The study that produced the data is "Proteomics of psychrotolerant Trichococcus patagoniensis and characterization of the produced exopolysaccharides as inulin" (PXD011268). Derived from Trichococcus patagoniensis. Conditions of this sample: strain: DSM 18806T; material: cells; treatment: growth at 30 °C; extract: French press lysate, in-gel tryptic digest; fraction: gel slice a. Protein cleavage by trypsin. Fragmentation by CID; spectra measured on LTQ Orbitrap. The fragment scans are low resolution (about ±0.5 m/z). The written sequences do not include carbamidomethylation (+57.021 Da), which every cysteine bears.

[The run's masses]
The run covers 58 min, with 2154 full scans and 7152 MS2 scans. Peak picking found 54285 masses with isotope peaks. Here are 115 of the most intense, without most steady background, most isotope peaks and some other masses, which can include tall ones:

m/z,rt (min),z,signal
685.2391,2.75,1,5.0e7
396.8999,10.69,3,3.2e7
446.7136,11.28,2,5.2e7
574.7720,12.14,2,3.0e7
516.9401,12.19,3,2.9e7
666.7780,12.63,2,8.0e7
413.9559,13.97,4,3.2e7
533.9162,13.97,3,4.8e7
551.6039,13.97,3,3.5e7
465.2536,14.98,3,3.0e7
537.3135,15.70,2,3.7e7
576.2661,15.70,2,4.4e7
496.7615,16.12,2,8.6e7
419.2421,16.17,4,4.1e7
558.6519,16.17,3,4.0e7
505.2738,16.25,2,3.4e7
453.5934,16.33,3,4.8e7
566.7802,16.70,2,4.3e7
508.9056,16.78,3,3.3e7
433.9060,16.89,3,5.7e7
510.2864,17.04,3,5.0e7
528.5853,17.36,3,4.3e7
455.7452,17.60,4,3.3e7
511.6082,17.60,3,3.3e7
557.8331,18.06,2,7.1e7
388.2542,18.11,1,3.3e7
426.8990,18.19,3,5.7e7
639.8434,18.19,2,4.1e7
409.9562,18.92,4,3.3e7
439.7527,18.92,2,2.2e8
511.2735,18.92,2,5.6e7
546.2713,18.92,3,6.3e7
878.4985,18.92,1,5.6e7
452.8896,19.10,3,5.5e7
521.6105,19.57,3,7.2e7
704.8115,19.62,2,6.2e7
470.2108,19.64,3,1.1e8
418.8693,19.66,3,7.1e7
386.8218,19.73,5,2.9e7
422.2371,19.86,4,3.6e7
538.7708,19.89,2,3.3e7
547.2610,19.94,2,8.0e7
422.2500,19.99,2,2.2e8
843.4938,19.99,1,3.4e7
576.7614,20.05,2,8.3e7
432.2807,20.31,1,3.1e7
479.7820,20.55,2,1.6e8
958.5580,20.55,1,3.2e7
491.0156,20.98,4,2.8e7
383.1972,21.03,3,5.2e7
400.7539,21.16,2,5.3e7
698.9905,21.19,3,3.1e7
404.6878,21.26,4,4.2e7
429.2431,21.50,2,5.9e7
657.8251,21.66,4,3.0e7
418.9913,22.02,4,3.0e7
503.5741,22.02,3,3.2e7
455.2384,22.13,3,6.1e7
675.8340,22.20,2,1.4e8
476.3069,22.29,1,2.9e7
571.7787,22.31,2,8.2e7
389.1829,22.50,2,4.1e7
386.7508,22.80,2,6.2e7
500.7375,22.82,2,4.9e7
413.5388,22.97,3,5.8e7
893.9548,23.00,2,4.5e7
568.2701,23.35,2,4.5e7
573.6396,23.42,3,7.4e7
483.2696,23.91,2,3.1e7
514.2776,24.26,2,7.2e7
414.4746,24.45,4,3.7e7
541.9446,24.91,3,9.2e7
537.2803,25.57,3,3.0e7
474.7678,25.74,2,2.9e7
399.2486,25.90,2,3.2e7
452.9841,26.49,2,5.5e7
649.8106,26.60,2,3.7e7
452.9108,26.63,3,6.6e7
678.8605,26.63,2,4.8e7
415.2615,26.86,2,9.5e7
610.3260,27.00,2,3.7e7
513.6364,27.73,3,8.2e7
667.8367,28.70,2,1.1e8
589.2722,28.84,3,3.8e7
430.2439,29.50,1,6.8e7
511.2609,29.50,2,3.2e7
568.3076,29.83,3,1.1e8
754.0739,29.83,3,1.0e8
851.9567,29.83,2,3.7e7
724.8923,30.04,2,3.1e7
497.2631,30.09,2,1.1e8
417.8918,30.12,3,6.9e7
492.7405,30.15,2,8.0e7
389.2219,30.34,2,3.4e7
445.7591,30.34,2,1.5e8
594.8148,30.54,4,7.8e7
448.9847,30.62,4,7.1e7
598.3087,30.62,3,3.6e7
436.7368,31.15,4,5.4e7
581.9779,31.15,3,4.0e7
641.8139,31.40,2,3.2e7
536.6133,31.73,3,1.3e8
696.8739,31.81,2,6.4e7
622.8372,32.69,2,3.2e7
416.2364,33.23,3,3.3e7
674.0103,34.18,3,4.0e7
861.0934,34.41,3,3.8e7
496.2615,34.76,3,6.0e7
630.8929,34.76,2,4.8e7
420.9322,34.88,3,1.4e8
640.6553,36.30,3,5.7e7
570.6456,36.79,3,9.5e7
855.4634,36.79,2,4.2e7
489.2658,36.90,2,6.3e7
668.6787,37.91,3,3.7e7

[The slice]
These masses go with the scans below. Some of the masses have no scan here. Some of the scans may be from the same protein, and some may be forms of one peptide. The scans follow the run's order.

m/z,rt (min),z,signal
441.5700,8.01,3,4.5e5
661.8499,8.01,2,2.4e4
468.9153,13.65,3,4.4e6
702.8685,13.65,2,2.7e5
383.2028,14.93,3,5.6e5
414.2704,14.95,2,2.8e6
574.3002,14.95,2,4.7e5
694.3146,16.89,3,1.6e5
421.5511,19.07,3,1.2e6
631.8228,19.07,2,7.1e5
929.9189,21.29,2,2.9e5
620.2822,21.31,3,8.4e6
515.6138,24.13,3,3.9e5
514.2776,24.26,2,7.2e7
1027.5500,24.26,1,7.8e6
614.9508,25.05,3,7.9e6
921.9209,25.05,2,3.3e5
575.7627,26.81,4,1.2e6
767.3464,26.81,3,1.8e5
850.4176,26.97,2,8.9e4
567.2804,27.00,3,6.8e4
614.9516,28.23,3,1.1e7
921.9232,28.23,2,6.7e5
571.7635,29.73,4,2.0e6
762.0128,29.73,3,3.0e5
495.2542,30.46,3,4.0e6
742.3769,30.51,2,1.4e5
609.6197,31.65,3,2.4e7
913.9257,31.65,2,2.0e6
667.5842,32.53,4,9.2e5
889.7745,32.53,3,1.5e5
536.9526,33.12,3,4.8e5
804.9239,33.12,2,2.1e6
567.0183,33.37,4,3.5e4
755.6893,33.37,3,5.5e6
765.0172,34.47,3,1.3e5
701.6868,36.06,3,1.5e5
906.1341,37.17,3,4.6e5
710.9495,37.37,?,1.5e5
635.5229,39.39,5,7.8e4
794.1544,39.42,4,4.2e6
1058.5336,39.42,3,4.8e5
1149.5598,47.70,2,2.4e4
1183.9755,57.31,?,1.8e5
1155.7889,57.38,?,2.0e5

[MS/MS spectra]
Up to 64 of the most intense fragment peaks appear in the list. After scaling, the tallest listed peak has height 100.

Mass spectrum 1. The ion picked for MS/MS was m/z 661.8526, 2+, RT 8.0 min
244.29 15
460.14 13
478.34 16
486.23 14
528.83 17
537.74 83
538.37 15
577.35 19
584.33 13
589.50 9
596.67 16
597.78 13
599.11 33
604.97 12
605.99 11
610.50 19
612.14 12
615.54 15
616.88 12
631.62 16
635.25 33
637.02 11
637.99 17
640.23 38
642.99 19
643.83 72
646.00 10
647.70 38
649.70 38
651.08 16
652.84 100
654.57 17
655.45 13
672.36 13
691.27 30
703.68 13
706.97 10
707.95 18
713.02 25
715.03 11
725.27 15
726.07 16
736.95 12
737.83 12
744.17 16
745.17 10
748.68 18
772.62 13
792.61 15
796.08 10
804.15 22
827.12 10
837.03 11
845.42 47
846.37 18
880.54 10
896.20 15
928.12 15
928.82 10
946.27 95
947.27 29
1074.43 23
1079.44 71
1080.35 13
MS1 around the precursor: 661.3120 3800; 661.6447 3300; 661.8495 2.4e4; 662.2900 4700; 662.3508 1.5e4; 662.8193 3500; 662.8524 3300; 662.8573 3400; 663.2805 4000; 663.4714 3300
Assignment: TFKTTEEGGKPK
Reliability: near certain, 99%
What each peak is:
486.23	y5
744.17	y7
845.42	y8
946.27	y9
1074.43	y10
537.74	y10²⁺
478.34	b4
1079.44	b10
460.14	b4-H2O
691.27	b6-NH3
652.84	precursor-H2O²⁺
745.17	y7 M+1
846.37	y8 M+1
947.27	y9 M+1
1080.35	b10 M+1

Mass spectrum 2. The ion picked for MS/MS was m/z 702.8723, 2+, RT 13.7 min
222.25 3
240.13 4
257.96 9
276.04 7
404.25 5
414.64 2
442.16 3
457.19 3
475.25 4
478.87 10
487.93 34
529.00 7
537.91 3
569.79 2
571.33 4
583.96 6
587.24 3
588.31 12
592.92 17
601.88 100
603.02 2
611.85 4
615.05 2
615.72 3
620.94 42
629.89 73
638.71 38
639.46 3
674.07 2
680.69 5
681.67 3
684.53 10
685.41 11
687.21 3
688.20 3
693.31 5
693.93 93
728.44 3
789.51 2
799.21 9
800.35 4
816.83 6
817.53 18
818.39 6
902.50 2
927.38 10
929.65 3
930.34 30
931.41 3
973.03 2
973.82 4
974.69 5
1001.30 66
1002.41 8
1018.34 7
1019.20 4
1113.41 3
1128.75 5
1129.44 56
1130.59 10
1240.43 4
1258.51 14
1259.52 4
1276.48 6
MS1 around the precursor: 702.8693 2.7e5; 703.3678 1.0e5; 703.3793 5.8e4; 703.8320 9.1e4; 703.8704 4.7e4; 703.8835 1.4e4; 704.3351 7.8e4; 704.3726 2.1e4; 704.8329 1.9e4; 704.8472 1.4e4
Assignment: SDLDRTELAKEK
Reliability: near certain, 99%
What each peak is:
276.04	y2
404.25	y3
475.25	y4
588.31	y5
487.93	y8²⁺
601.88	y10²⁺
587.24	b5
688.20	b6
930.34	b8
1001.30	b9
1129.44	b10
1258.51	b11
629.89	b11²⁺
257.96	y2-H2O
457.19	y4-H2O
571.33	y5-NH3
478.87	y8-H2O²⁺
592.92	y10-H2O²⁺
799.21	b7-H2O
1240.43	b11-H2O
693.93	precursor-H2O²⁺
931.41	b8 M+1
1002.41	b9 M+1
1130.59	b10 M+1
1259.52	b11 M+1

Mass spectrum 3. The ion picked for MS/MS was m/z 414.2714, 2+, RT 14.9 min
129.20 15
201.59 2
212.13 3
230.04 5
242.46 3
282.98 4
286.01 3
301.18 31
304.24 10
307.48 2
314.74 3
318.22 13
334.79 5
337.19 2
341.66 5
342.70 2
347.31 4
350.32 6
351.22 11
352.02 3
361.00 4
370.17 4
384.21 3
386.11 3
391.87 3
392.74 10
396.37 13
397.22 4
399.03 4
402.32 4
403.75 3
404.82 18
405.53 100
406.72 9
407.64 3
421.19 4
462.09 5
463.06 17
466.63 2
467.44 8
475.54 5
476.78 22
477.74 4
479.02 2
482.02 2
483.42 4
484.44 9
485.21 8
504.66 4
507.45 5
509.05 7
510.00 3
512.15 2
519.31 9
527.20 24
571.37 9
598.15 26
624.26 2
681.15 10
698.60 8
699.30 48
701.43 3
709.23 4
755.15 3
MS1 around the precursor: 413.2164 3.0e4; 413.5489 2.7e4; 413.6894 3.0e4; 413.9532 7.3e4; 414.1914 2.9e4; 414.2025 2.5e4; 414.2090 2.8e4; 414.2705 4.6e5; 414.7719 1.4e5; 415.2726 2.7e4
Assignment: KTIAIPGK
Reliability: near certain, 99%
What each peak is:
301.18	y3
598.15	y6
699.30	y7
230.04	b2
527.20	b5
624.26	b6
681.15	b7
212.13	b2-H2O
405.53	precursor-H2O²⁺

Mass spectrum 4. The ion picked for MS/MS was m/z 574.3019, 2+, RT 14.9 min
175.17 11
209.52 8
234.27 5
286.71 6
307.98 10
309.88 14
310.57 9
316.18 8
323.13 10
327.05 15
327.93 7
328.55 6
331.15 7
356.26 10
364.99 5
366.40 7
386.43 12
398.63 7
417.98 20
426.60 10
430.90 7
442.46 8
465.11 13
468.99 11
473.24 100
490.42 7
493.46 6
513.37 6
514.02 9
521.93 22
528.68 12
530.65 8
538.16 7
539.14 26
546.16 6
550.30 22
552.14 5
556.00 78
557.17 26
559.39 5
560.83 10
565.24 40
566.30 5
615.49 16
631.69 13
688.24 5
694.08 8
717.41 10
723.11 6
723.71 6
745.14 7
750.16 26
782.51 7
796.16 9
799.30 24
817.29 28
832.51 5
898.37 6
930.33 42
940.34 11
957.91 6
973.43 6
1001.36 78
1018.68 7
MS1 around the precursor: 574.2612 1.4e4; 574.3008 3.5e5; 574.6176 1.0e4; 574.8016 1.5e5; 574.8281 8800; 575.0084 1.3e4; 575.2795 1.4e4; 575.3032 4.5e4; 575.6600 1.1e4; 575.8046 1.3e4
Against scan 2, this peptide measures about 257.14 Da lighter. Recurring here: that scan's b6, b8 and b9. Moved by the same mass, divided by the ion's charge: scan 2's y5 to 331.15 (y3 here), y10²⁺ to 473.24 (y8²⁺ here).
Assignment: SDLDRTELAK
Reliability: near certain, 99%
What each peak is:
331.15	y3
717.41	y6
832.51	y7
473.24	y8²⁺
530.65	y9²⁺
316.18	b3
430.90	b4
688.24	b6
817.29	b7
930.33	b8
1001.36	b9
799.30	b7-H2O
175.17	a2
973.43	a9
565.24	precursor-H2O²⁺

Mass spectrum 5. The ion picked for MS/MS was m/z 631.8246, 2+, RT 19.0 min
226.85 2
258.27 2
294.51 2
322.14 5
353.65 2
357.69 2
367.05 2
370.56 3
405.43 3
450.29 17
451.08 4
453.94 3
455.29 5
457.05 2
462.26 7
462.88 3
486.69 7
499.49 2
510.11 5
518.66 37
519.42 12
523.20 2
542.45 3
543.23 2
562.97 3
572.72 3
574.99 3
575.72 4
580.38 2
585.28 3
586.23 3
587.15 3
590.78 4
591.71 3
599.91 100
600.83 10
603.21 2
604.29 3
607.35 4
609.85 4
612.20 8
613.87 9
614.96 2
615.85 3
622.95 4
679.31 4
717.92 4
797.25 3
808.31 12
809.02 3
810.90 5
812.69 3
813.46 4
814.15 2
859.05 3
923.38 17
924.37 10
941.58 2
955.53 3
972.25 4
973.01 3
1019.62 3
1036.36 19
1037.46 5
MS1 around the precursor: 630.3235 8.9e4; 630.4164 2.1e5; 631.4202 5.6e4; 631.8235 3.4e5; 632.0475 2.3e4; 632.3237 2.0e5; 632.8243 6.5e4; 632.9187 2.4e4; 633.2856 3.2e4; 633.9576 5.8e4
Assignment: LLLDENDKM[Oxidation]R
Reliability: near certain, 99%
What each peak is:
450.29	y3
679.31	y5
808.31	y6
923.38	y7
1036.36	y8
518.66	y8²⁺
455.29	b4
813.46	b7
941.58	b8
924.37	y7 M+1
1037.46	y8 M+1

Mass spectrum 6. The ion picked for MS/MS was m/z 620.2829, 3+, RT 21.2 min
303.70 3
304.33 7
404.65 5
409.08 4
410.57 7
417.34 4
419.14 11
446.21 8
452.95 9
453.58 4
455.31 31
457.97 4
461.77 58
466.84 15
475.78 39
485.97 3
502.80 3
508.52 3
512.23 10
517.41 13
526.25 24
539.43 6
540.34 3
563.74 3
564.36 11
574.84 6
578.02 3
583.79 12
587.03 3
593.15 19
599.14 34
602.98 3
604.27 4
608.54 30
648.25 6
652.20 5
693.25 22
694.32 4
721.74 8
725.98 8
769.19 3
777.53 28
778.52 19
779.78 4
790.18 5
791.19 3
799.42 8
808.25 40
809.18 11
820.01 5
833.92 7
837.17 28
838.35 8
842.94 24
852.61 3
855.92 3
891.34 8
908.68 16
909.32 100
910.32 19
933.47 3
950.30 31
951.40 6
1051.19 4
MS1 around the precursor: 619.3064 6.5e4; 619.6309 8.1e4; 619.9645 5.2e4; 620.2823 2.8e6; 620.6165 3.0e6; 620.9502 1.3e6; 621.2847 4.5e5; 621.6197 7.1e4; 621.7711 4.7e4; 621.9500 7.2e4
Assignment: M[Oxidation]NFKDQGITDEM[Oxidation]LER
Reliability: near certain, 99%
What each peak is:
564.36	y4
693.25	y5
808.25	y6
404.65	y6²⁺
909.32	y7
455.31	y7²⁺
512.23	y8²⁺
604.27	y10²⁺
725.98	y12²⁺
799.42	y13²⁺
409.08	b3
652.20	b5
837.17	b7
419.14	b7²⁺
950.30	b8
475.78	b8²⁺
526.25	b9²⁺
583.79	b10²⁺
648.25	b11²⁺
721.74	b12²⁺
842.94	b14²⁺
891.34	y7-H2O
466.84	b8-H2O²⁺
517.41	b9-H2O²⁺
694.32	y5 M+1
809.18	y6 M+1
838.35	b7 M+1
910.32	y7 M+1
951.40	b8 M+1

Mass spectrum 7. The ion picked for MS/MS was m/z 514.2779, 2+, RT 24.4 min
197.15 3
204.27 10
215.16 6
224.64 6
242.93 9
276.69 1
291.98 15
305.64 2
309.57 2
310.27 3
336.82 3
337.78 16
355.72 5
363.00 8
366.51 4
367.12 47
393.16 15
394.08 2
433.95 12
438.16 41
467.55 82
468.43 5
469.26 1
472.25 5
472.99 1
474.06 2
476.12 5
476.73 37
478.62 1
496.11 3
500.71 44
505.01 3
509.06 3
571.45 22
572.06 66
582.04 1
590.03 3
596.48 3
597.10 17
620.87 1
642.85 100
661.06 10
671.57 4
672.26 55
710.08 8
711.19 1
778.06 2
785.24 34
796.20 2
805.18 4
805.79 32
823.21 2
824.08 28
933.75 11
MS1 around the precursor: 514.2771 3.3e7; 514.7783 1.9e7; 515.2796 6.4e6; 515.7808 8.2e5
Assignment: EIIYAAYKG
Reliability: near certain, 99%
What each peak is:
204.27	y2
367.12	y3
438.16	y4
509.06	y5
672.26	y6
336.82	y6²⁺
785.24	y7
393.16	y7²⁺
242.93	b2
590.03	b5
661.06	b6
824.08	b7
476.73	b8²⁺
215.16	a2

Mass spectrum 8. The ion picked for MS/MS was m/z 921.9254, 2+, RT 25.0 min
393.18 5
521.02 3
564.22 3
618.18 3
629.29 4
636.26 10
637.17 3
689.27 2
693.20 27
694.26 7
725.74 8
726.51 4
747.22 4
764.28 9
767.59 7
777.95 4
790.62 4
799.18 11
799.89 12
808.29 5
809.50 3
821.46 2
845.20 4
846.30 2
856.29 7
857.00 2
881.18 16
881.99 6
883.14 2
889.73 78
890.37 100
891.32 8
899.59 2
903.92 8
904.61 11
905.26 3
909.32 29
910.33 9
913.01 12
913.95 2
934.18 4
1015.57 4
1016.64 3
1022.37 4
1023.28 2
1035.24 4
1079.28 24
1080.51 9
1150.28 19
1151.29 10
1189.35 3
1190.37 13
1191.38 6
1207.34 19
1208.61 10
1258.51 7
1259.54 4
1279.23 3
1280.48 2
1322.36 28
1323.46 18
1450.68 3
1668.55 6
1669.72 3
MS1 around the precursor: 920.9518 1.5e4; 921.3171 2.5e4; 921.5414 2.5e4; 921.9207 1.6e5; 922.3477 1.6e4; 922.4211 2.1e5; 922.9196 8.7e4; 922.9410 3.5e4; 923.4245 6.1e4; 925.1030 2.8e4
Compared with scan 6, this peptide measures about 15.99 Da lighter. Shared peaks include that scan's y4, y5, y6, y7, y12²⁺ and y13²⁺. Shifted by that mass: that scan's b3 to 393.18, b5 to 636.26, b8 to 934.18.
Assignment: MNFKDQGITDEM[Oxidation]LER
Reliability: near certain, 99%
What each peak is:
564.22	y4
693.20	y5
808.29	y6
909.32	y7
1022.37	y8
1079.28	y9
1207.34	y10
1322.36	y11
1450.68	y12
725.74	y12²⁺
799.18	y13²⁺
856.29	y14²⁺
393.18	b3
521.02	b4
636.26	b5
764.28	b6
934.18	b8
1035.24	b9
1150.28	b10
1279.23	b11
1668.55	b14
1189.35	y10-H2O
1190.37	y10-NH3
618.18	b5-H2O
747.22	b6-NH3
913.01	precursor-H2O²⁺
637.17	b5 M+1
694.26	y5 M+1
910.33	y7 M+1
1023.28	y8 M+1
1151.29	b10 M+1
1191.38	y10-NH3 M+1
1323.46	y11 M+1
1669.72	b14 M+1

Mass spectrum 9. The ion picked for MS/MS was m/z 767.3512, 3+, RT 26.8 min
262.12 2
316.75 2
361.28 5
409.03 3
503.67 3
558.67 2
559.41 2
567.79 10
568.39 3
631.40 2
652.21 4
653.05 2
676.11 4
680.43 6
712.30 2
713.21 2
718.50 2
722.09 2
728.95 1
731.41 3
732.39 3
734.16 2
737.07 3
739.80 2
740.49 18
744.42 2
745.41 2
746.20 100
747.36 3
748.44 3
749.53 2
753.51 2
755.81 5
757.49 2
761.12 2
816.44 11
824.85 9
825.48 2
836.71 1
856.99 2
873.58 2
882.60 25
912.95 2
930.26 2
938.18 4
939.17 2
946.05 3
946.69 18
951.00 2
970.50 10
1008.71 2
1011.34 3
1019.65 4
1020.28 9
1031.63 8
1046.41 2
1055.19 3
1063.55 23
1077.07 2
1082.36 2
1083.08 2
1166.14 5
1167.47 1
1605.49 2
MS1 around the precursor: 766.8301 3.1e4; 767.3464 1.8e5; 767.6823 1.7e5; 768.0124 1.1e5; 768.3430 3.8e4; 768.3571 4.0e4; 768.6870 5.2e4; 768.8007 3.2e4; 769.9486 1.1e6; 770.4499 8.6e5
Compared with scan 6, this peptide measures about 441.20 Da heavier. Recurring here: that scan's b3 and b5. Moved by the same mass, divided by the ion's charge: scan 6's b14²⁺ to 1063.55 (b18²⁺ here), y7²⁺ to 676.11 (y11²⁺ here), y10²⁺ to 824.85 (y14²⁺ here), y12²⁺ to 946.69 (y16²⁺ here), y13²⁺ to 1020.28 (y17²⁺ here).
Assignment: M[Oxidation]NFKDQGITDEMLERDADR
Reliability: near certain, 99%
What each peak is:
361.28	y3
567.79	y9²⁺
676.11	y11²⁺
824.85	y14²⁺
882.60	y15²⁺
946.69	y16²⁺
631.40	y16³⁺
1020.28	y17²⁺
680.43	y17³⁺
409.03	b3
652.21	b5
970.50	b16²⁺
1063.55	b18²⁺
873.58	y15-H2O²⁺
653.05	b5 M+1

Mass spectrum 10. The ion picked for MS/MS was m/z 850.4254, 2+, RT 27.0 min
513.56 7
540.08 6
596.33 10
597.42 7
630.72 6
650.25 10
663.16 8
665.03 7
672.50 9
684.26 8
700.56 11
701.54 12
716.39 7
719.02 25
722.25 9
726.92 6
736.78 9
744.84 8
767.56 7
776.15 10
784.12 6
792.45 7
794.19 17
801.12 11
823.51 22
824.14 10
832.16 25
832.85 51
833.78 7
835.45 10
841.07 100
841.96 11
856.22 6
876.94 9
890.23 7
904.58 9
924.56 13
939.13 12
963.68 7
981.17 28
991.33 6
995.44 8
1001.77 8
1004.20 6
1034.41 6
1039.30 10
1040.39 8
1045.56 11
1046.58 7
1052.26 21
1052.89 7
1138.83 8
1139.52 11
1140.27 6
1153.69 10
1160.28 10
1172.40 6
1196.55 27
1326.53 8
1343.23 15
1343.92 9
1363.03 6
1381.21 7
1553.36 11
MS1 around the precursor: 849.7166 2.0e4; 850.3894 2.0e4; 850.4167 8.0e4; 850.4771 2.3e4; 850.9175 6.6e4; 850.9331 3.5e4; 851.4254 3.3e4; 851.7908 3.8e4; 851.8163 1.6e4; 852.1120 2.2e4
Assignment: QVEFGSAGTNLNYATK
Reliability: near certain, 98%
What each peak is:
596.33	y5
823.51	y7
924.56	y8
981.17	y9
1052.26	y10
1139.52	y11
1196.55	y12
672.50	y13²⁺
736.78	y14²⁺
719.02	b7
776.15	b8
991.33	b10
1034.41	y10-H2O
1326.53	y13-NH3
841.07	precursor-H2O²⁺

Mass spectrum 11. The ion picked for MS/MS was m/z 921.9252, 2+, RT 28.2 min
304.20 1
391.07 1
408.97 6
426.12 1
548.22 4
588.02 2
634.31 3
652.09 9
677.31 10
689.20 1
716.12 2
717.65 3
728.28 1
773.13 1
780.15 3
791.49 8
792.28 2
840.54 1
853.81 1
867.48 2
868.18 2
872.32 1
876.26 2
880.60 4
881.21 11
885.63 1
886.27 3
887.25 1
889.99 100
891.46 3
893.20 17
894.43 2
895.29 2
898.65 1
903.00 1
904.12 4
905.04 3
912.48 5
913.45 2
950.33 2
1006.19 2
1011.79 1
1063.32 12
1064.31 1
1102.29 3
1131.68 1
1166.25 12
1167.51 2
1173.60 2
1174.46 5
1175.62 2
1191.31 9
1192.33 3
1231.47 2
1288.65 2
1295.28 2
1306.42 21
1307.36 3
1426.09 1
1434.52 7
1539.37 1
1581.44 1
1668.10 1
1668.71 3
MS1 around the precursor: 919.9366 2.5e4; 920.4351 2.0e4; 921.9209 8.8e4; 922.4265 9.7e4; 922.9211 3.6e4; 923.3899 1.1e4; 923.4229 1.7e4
Against scan 6, the neutral mass is about 15.99 Da lighter. The peaks in common include scan 6's b3, b5 and b8. Moved by the same mass, divided by the ion's charge: scan 6's y4 to 548.22, y5 to 677.31, y7 to 893.20, y12²⁺ to 717.65, y13²⁺ to 791.49.
Assignment: M[Oxidation]NFKDQGITDEMLER
Reliability: near certain, 99%
What each peak is:
548.22	y4
677.31	y5
893.20	y7
1063.32	y9
1191.31	y10
1306.42	y11
1434.52	y12
717.65	y12²⁺
791.49	y13²⁺
408.97	b3
652.09	b5
780.15	b6
950.33	b8
1166.25	b10
1295.28	b11
1668.71	b14
876.26	y7-NH3
1174.46	y10-NH3
1064.31	y9 M+1
1175.62	y10-NH3 M+1
1192.33	y10 M+1
1307.36	y11 M+1

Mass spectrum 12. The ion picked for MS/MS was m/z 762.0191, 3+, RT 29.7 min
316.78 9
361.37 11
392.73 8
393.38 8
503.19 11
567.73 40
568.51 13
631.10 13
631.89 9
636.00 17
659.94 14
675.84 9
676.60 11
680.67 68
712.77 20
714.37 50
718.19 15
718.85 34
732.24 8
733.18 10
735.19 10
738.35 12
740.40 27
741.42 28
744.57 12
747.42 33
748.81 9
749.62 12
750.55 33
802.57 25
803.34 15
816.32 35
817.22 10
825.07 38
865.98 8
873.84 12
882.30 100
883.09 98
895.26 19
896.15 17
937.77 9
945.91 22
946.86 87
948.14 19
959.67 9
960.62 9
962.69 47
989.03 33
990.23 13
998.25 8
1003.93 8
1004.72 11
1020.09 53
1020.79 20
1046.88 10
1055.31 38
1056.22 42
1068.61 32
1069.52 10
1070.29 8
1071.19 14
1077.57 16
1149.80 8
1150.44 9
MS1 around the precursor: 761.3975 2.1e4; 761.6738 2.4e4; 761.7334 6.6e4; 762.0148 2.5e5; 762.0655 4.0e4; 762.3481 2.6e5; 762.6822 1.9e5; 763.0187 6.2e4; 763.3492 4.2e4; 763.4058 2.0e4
Relative to scan 9, the neutral mass is about 16.00 Da lighter. Recurring here: that scan's y3, y9²⁺, y11²⁺, y14²⁺, y15²⁺, y16²⁺, y17²⁺ and y17³⁺. Moved by the same mass, divided by the ion's charge: scan 9's b3 to 393.38, b16²⁺ to 962.69, b18²⁺ to 1055.31.
Assignment: MNFKDQGITDEMLERDADR
Reliability: near certain, 99%
What each peak is:
361.37	y3
316.78	y5²⁺
567.73	y9²⁺
675.84	y11²⁺
732.24	y12²⁺
825.07	y14²⁺
882.30	y15²⁺
946.86	y16²⁺
1020.09	y17²⁺
680.67	y17³⁺
393.38	b3
1150.44	b10
962.69	b16²⁺
998.25	b17²⁺
1055.31	b18²⁺
989.03	b17-H2O²⁺
503.19	b4-H2O or y8²⁺

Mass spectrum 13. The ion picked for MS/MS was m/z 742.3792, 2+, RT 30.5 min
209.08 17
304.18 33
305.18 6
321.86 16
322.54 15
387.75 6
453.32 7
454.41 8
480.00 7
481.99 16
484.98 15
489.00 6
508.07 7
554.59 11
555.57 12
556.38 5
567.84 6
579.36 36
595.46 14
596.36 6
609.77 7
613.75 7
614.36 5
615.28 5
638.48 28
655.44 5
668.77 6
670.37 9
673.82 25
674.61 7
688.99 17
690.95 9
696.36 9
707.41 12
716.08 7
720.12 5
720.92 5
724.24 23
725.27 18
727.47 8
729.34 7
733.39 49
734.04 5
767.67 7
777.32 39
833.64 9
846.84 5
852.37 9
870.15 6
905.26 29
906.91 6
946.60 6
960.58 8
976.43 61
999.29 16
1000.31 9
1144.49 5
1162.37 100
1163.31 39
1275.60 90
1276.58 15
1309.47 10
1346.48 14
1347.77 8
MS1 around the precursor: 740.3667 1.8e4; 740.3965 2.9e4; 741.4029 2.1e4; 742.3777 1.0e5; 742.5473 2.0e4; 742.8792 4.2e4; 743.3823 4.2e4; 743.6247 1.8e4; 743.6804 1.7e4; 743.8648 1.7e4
Assignment: HALWAKYEYFR
Reliability: near certain, 99%
What each peak is:
484.98	y3
614.36	y4
777.32	y5
905.26	y6
453.32	y6²⁺
976.43	y7
1162.37	y8
1275.60	y9
638.48	y9²⁺
1346.48	y10
673.82	y10²⁺
209.08	b2
508.07	b4
579.36	b5
707.41	b6
870.15	b7
999.29	b8
1309.47	b10
852.37	b7-H2O
304.18	b3-H2O or y2-H2O
321.86	y2 or b3
733.39	precursor-H2O²⁺
1000.31	b8 M+1
1163.31	y8 M+1
1276.58	y9 M+1

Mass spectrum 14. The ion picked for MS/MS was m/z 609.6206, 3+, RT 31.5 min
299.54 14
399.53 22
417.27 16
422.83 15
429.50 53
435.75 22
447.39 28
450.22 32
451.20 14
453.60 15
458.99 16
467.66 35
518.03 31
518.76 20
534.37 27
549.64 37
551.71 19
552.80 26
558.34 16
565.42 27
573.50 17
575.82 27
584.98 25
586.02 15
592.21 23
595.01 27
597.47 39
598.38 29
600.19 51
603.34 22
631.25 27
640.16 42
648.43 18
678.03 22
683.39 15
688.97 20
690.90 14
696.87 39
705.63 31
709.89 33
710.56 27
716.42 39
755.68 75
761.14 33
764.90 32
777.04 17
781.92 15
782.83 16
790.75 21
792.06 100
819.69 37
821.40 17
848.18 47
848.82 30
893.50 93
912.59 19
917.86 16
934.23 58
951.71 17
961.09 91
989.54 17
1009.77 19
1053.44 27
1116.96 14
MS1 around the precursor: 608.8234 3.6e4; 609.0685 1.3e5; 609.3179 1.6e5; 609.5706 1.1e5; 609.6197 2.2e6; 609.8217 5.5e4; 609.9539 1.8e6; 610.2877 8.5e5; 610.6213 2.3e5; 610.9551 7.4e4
Compared with scan 8, the neutral mass is about 16.00 Da lighter. Recurring here: that scan's b8. Moved by the same mass, divided by the ion's charge: scan 8's y6 to 792.06, y14²⁺ to 848.18.
Assignment: MNFKDQGITDEMLER
Reliability: near certain, 99%
What each peak is:
417.27	y3
792.06	y6
447.39	y7²⁺
848.18	y14²⁺
821.40	b7
934.23	b8
467.66	b8²⁺
518.03	b9²⁺
575.82	b10²⁺
640.16	b11²⁺
705.63	b12²⁺
631.25	b11-H2O²⁺

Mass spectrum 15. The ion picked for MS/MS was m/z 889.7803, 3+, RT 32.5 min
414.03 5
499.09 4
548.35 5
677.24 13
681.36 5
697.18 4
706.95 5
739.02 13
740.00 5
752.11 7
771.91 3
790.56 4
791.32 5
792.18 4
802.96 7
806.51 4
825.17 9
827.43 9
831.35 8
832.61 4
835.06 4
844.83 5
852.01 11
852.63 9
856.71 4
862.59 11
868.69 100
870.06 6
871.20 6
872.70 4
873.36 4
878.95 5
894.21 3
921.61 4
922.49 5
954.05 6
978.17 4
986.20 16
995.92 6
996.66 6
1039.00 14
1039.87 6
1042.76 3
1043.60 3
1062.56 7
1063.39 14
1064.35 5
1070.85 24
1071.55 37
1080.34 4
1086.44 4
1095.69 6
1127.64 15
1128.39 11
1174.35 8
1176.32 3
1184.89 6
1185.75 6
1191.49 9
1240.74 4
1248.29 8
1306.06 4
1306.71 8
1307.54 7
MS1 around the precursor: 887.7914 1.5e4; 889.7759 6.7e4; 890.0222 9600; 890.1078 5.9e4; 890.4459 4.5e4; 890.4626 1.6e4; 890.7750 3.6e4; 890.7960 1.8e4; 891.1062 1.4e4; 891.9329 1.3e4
Relative to scan 11, this peptide measures about 824.48 Da heavier. Recurring here: scan 11's y4, y5, y9, y10 and y13²⁺.
Assignment: LGQDIGIKM[Oxidation]NFKDQGITDEMLER
Reliability: near certain, 99%
What each peak is:
548.35	y4
677.24	y5
1063.39	y9
1191.49	y10
791.32	y13²⁺
986.20	y16²⁺
1070.85	y18²⁺
1127.64	y19²⁺
852.01	y22³⁺
414.03	b4
1086.44	b10
681.36	b12²⁺
739.02	b13²⁺
802.96	b14²⁺
831.35	b15²⁺
995.92	b18²⁺
1064.35	y9 M+1

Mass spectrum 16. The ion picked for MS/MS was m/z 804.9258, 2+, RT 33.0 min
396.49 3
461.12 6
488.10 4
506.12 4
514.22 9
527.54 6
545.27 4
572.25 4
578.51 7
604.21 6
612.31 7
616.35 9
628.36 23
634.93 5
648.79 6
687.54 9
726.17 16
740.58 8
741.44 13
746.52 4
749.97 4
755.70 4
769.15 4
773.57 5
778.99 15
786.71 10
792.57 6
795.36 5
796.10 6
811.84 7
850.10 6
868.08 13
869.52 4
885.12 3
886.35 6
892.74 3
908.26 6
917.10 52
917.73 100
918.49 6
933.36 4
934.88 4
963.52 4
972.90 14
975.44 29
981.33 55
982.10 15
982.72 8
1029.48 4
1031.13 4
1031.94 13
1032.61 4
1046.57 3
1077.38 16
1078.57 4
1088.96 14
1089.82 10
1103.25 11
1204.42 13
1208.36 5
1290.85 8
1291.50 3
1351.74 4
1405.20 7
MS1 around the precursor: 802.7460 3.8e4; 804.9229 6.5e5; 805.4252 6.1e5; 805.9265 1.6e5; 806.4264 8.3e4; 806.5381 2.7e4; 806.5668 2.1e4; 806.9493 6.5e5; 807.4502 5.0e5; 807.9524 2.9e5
Assignment: TGVFTGAYAINPVNGK
Reliability: near certain, 99%
What each peak is:
514.22	y5
628.36	y6
741.44	y7
975.44	y9
1046.57	y10
1103.25	y11
1204.42	y12
1351.74	y13
726.17	y14²⁺
506.12	b5
868.08	b9
981.33	b10
1291.50	b13
795.36	y8-NH3
1029.48	y10-NH3
545.27	b6-H2O
616.35	b7-H2O
963.52	b10-H2O
1077.38	b11-H2O
1078.57	b11-H2O M+1

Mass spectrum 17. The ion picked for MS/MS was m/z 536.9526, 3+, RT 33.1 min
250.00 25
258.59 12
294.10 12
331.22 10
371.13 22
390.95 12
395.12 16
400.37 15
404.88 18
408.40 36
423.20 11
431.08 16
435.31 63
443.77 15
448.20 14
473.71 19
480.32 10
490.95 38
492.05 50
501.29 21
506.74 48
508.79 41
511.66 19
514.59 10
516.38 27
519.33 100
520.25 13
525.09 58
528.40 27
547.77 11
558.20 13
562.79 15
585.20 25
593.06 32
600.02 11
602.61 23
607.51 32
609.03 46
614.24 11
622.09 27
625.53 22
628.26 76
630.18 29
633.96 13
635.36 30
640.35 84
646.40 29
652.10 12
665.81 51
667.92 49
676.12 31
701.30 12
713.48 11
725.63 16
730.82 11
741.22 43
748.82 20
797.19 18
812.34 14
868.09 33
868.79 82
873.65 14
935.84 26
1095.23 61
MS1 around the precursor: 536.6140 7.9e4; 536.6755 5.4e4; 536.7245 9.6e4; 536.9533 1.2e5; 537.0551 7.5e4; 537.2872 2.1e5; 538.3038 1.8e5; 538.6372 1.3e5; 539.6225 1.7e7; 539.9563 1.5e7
Assignment: TGVFTGAYAINPVNGK
Reliability: near certain, 99%
What each peak is:
628.26	y6
741.22	y7
371.13	y7²⁺
812.34	y8
602.61	y12²⁺
676.12	y13²⁺
725.63	y14²⁺
797.19	b8
490.95	b10²⁺
1095.23	b11
646.40	b13²⁺

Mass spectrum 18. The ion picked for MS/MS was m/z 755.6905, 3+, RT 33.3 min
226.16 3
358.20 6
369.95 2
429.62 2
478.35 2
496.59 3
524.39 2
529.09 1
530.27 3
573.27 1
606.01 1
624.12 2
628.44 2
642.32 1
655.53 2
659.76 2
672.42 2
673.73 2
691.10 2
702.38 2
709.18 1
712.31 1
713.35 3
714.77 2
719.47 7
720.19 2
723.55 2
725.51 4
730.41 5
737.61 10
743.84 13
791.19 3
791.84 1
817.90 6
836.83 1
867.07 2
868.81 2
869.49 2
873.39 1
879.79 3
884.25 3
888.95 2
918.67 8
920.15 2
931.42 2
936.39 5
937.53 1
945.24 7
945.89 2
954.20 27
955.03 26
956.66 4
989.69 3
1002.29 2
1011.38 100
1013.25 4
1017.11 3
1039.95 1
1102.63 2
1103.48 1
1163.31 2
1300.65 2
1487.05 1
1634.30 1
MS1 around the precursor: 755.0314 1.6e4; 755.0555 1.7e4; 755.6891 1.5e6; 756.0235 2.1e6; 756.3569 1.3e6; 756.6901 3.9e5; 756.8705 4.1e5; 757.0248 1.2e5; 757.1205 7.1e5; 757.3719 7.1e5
Assignment: DADRLAELAFEDQCTTANPK
Reliability: near certain, 99%
What each peak is:
358.20	y3
530.27	y5
791.19	y7
1163.31	y10
691.10	y12²⁺
884.25	b8
478.35	b9²⁺
1102.63	b10
737.61	b13²⁺
817.90	b14²⁺
918.67	b16²⁺
954.20	b17²⁺
1011.38	b18²⁺
945.24	b17-H2O²⁺
1002.29	b18-H2O²⁺
1103.48	b10 M+1

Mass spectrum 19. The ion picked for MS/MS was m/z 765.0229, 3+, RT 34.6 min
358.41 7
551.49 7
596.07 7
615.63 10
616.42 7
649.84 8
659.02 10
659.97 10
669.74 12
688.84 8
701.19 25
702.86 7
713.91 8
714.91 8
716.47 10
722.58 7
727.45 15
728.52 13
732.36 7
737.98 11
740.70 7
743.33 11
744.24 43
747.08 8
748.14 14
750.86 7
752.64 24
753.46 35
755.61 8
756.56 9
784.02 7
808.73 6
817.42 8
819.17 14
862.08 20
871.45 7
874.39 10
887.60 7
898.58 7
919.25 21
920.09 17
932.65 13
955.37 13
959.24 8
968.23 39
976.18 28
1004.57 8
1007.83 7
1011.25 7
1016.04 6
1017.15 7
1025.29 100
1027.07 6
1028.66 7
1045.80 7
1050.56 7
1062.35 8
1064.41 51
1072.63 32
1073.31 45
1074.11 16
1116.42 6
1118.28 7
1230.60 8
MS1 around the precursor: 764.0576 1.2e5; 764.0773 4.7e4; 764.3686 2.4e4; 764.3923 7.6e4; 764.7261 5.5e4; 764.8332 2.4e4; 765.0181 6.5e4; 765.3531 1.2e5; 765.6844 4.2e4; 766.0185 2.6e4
Assignment: DADRLAELAFEDQCTT[Formyl]ANPK
Reliability: toss-up, 45%
Other candidates: DADRLAELAFEDQCT[Formyl]TANPK (toss-up, 45%)
What each peak is, assuming the first:
358.41	y3
819.17	y7
1062.35	y9
669.74	y11²⁺
862.08	y15²⁺
955.37	b9
737.98	b13²⁺
968.23	b17²⁺
1025.29	b18²⁺
743.33	a7

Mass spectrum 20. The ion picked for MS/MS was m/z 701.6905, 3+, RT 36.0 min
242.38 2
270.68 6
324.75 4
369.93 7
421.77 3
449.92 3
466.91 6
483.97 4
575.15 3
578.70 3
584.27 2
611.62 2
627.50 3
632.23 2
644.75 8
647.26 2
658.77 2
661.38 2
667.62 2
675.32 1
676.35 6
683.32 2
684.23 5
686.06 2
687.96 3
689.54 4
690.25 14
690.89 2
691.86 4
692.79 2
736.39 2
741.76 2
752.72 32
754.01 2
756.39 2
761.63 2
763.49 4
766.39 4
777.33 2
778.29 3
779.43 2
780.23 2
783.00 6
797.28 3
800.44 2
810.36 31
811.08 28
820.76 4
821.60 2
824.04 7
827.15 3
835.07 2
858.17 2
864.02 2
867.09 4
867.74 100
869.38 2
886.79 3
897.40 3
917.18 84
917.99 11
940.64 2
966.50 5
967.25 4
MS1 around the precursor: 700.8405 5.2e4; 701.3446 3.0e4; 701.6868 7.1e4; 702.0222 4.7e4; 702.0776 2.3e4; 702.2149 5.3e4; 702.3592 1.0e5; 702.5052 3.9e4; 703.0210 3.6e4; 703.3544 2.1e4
Assignment: GNVVNPDDIVERYGADTLR
Reliability: near certain, 99%
What each peak is:
575.15	y5
810.36	y14²⁺
867.74	y15²⁺
917.18	y16²⁺
966.50	y17²⁺
369.93	b4
483.97	b5
811.08	b8
752.72	y13-H2O²⁺

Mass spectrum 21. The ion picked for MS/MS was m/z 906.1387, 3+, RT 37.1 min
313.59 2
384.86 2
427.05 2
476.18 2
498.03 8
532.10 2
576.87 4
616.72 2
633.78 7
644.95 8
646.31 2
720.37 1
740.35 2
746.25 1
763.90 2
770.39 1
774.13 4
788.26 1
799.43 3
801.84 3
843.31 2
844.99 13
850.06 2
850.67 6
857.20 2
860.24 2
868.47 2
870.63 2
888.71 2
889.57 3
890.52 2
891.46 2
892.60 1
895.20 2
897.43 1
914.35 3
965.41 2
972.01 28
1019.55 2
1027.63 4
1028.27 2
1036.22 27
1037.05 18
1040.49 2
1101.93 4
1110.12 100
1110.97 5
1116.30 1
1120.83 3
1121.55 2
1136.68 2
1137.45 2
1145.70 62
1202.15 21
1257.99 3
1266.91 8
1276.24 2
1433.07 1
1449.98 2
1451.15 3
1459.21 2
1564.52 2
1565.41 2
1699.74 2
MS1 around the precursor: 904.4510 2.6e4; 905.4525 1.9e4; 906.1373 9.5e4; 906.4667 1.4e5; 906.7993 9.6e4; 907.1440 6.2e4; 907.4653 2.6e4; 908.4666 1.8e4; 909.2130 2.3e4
Assignment: LAELAFEDQCTTANPKQPLISELK
Reliability: near certain, 99%
What each peak is:
799.43	y7
576.87	y10²⁺
633.78	y11²⁺
1699.74	y15
850.67	y15²⁺
914.35	y16²⁺
972.01	y17²⁺
1036.22	y18²⁺
1110.12	y19²⁺
1145.70	y20²⁺
1202.15	y21²⁺
801.84	y21³⁺
844.99	y22³⁺
427.05	b4
498.03	b5
1564.52	b14
1120.83	b20²⁺
1565.41	b14 M+1

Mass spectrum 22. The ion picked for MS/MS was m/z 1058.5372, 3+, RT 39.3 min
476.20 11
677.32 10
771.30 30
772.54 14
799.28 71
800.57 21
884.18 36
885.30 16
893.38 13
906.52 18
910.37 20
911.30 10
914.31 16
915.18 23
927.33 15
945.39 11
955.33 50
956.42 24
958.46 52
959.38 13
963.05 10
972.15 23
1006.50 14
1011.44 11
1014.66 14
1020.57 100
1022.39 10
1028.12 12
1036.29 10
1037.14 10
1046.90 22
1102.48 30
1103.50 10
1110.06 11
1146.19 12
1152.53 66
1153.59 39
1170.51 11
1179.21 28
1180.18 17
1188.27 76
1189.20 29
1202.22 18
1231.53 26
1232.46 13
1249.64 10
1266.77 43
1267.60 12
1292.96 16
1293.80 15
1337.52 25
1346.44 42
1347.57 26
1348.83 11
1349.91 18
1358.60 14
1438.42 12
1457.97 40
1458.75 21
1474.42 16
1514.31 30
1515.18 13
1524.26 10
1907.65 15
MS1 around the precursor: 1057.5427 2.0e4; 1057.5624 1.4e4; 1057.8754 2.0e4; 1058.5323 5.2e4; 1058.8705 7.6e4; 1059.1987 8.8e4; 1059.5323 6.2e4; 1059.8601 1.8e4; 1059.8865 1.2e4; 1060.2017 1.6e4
Relative to scan 21, the neutral mass is about 457.20 Da heavier. The peaks in common include that scan's y7, y16²⁺, y18²⁺, y19²⁺ and y21²⁺. Shifted by that mass: scan 21's b4 to 884.18 (b8 here), b5 to 955.33 (b9 here).
Assignment: DADRLAELAFEDQCTTANPKQPLISELK
Reliability: near certain, 99%
What each peak is:
476.20	y4
799.28	y7
927.33	y8
1152.53	y10
1337.52	y12
914.31	y16²⁺
1036.29	y18²⁺
1110.06	y19²⁺
1202.22	y21²⁺
1358.60	y24²⁺
958.46	y25³⁺
1020.57	y27³⁺
771.30	b7
884.18	b8
955.33	b9
1102.48	b10
1231.53	b11
1346.44	b12
1474.42	b13
1907.65	b17
1011.44	b18²⁺
1188.27	b21²⁺
1457.97	b26²⁺
1514.31	b27²⁺
1249.64	y11-NH3
963.05	y17-H2O²⁺
945.39	b17-H2O²⁺
972.15	y17²⁺ or b26³⁺
1266.77	y22²⁺ or y11
1292.96	b23²⁺ or y23-H2O²⁺
885.30	b8 M+1
956.42	b9 M+1
1103.50	b10 M+1
1153.59	y10 M+1
1232.46	b11 M+1
1347.57	b12 M+1

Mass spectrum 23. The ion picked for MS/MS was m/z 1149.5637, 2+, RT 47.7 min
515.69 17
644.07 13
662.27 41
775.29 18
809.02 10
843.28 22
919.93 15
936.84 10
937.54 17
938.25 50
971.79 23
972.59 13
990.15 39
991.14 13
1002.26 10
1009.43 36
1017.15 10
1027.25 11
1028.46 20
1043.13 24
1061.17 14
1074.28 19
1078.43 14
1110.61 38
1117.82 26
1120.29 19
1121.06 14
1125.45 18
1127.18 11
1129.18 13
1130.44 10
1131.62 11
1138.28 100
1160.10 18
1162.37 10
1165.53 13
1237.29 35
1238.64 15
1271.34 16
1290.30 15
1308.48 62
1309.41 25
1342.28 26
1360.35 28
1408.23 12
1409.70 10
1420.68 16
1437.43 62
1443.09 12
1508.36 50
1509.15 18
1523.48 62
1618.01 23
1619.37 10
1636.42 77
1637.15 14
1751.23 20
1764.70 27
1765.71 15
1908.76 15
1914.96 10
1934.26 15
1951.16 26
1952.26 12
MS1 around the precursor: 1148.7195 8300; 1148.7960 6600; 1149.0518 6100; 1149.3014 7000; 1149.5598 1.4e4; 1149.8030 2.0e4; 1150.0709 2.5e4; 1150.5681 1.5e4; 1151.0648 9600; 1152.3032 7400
Assignment: EIM[Oxidation]SGQQAEAVEAYIDSISLK
Reliability: near certain, 99%
What each peak is:
662.27	y6
775.29	y7
938.25	y8
1009.43	y9
1138.28	y10
1237.29	y11
1308.48	y12
1437.43	y13
1508.36	y14
1764.70	y16
1908.76	y18
1028.46	y19²⁺
990.15	b9
1061.17	b10
1160.10	b11
1360.35	b13
1523.48	b14
1120.29	y10-H2O
843.28	b8-H2O
1043.13	b10-H2O
1271.34	b12-H2O
1342.28	b13-H2O
644.07	b6-H2O or y6-H2O
1619.37	b15-NH3 or y15-NH3
1636.42	y15 or b15
991.14	b9 M+1
1309.41	y12 M+1
1765.71	y16 M+1

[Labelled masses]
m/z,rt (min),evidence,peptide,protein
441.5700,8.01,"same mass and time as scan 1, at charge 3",TFKTTEEGGKPK,leuS
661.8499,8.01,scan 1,TFKTTEEGGKPK,leuS
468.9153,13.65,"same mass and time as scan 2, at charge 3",SDLDRTELAKEK,leuS
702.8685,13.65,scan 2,SDLDRTELAKEK,leuS
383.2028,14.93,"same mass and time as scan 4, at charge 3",SDLDRTELAK,leuS
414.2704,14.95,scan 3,KTIAIPGK,leuS
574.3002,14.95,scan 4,SDLDRTELAK,leuS
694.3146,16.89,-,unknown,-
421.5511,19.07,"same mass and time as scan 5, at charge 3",LLLDENDKM[Oxidation]R,leuS
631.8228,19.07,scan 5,LLLDENDKM[Oxidation]R,leuS
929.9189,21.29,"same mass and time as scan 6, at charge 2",M[Oxidation]NFKDQGITDEM[Oxidation]LER,Aldehyde-alcohol dehydrogenase (A0A2T5I843)
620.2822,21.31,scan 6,M[Oxidation]NFKDQGITDEM[Oxidation]LER,Aldehyde-alcohol dehydrogenase (A0A2T5I843)
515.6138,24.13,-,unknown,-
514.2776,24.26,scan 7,EIIYAAYKG,Aldehyde-alcohol dehydrogenase (A0A2T5I843)
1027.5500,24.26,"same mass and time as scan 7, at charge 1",EIIYAAYKG,Aldehyde-alcohol dehydrogenase (A0A2T5I843)
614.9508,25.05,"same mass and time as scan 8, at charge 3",MNFKDQGITDEM[Oxidation]LER,Aldehyde-alcohol dehydrogenase (A0A2T5I843)
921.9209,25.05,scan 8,MNFKDQGITDEM[Oxidation]LER,Aldehyde-alcohol dehydrogenase (A0A2T5I843)
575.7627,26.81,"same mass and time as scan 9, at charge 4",M[Oxidation]NFKDQGITDEMLERDADR,Aldehyde-alcohol dehydrogenase (A0A2T5I843)
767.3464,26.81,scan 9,M[Oxidation]NFKDQGITDEMLERDADR,Aldehyde-alcohol dehydrogenase (A0A2T5I843)
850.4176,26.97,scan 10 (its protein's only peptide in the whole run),QVEFGSAGTNLNYATK,Penicillin-binding protein 2B (A0A2T5IR55) (rests on one peptide)
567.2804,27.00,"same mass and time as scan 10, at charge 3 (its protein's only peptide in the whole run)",QVEFGSAGTNLNYATK,Penicillin-binding protein 2B (A0A2T5IR55) (rests on one peptide)
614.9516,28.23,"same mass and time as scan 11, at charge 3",M[Oxidation]NFKDQGITDEMLER,Aldehyde-alcohol dehydrogenase (A0A2T5I843)
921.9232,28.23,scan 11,M[Oxidation]NFKDQGITDEMLER,Aldehyde-alcohol dehydrogenase (A0A2T5I843)
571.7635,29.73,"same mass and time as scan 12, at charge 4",MNFKDQGITDEMLERDADR,Aldehyde-alcohol dehydrogenase (A0A2T5I843)
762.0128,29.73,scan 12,MNFKDQGITDEMLERDADR,Aldehyde-alcohol dehydrogenase (A0A2T5I843)
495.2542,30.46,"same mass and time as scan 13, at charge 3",HALWAKYEYFR,Aldehyde-alcohol dehydrogenase (A0A2T5I843)
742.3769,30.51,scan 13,HALWAKYEYFR,Aldehyde-alcohol dehydrogenase (A0A2T5I843)
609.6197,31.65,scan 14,MNFKDQGITDEMLER,Aldehyde-alcohol dehydrogenase (A0A2T5I843)
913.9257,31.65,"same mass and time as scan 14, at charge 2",MNFKDQGITDEMLER,Aldehyde-alcohol dehydrogenase (A0A2T5I843)
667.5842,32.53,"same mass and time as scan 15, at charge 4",LGQDIGIKM[Oxidation]NFKDQGITDEMLER,Aldehyde-alcohol dehydrogenase (A0A2T5I843)
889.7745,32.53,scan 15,LGQDIGIKM[Oxidation]NFKDQGITDEMLER,Aldehyde-alcohol dehydrogenase (A0A2T5I843)
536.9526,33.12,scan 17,TGVFTGAYAINPVNGK,leuS
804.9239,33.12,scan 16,TGVFTGAYAINPVNGK,leuS
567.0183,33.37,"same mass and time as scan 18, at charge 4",DADRLAELAFEDQCTTANPK,Aldehyde-alcohol dehydrogenase (A0A2T5I843)
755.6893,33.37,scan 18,DADRLAELAFEDQCTTANPK,Aldehyde-alcohol dehydrogenase (A0A2T5I843)
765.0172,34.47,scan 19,DADRLAELAFEDQCTT[Formyl]ANPK (site uncertain),Aldehyde-alcohol dehydrogenase (A0A2T5I843)
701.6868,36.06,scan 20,GNVVNPDDIVERYGADTLR,leuS
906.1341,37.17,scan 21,LAELAFEDQCTTANPKQPLISELK,Aldehyde-alcohol dehydrogenase (A0A2T5I843)
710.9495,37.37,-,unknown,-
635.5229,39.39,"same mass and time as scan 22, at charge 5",DADRLAELAFEDQCTTANPKQPLISELK,Aldehyde-alcohol dehydrogenase (A0A2T5I843)
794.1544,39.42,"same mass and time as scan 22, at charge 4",DADRLAELAFEDQCTTANPKQPLISELK,Aldehyde-alcohol dehydrogenase (A0A2T5I843)
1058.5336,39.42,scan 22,DADRLAELAFEDQCTTANPKQPLISELK,Aldehyde-alcohol dehydrogenase (A0A2T5I843)
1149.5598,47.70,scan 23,EIM[Oxidation]SGQQAEAVEAYIDSISLK,leuS
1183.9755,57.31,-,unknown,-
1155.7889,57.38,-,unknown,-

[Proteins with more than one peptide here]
- Scans 1, 2, 3, 4, 5, 16, 17, 20 and 23: 8 peptides of Leucine--tRNA ligase (leuS, A0A2T5IKM5). These scans cover residues 21-32, 268-316, 582-600, 633-642 and 790-797 of its 804 residues.
- Scans 6, 7, 8, 9, 11, 12, 13, 14, 15, 18, 19, 21 and 22: 8 peptides of Aldehyde-alcohol dehydrogenase (C8U37_1337, A0A2T5I843). These scans cover residues 765-775 and 808-867 of its 867 residues.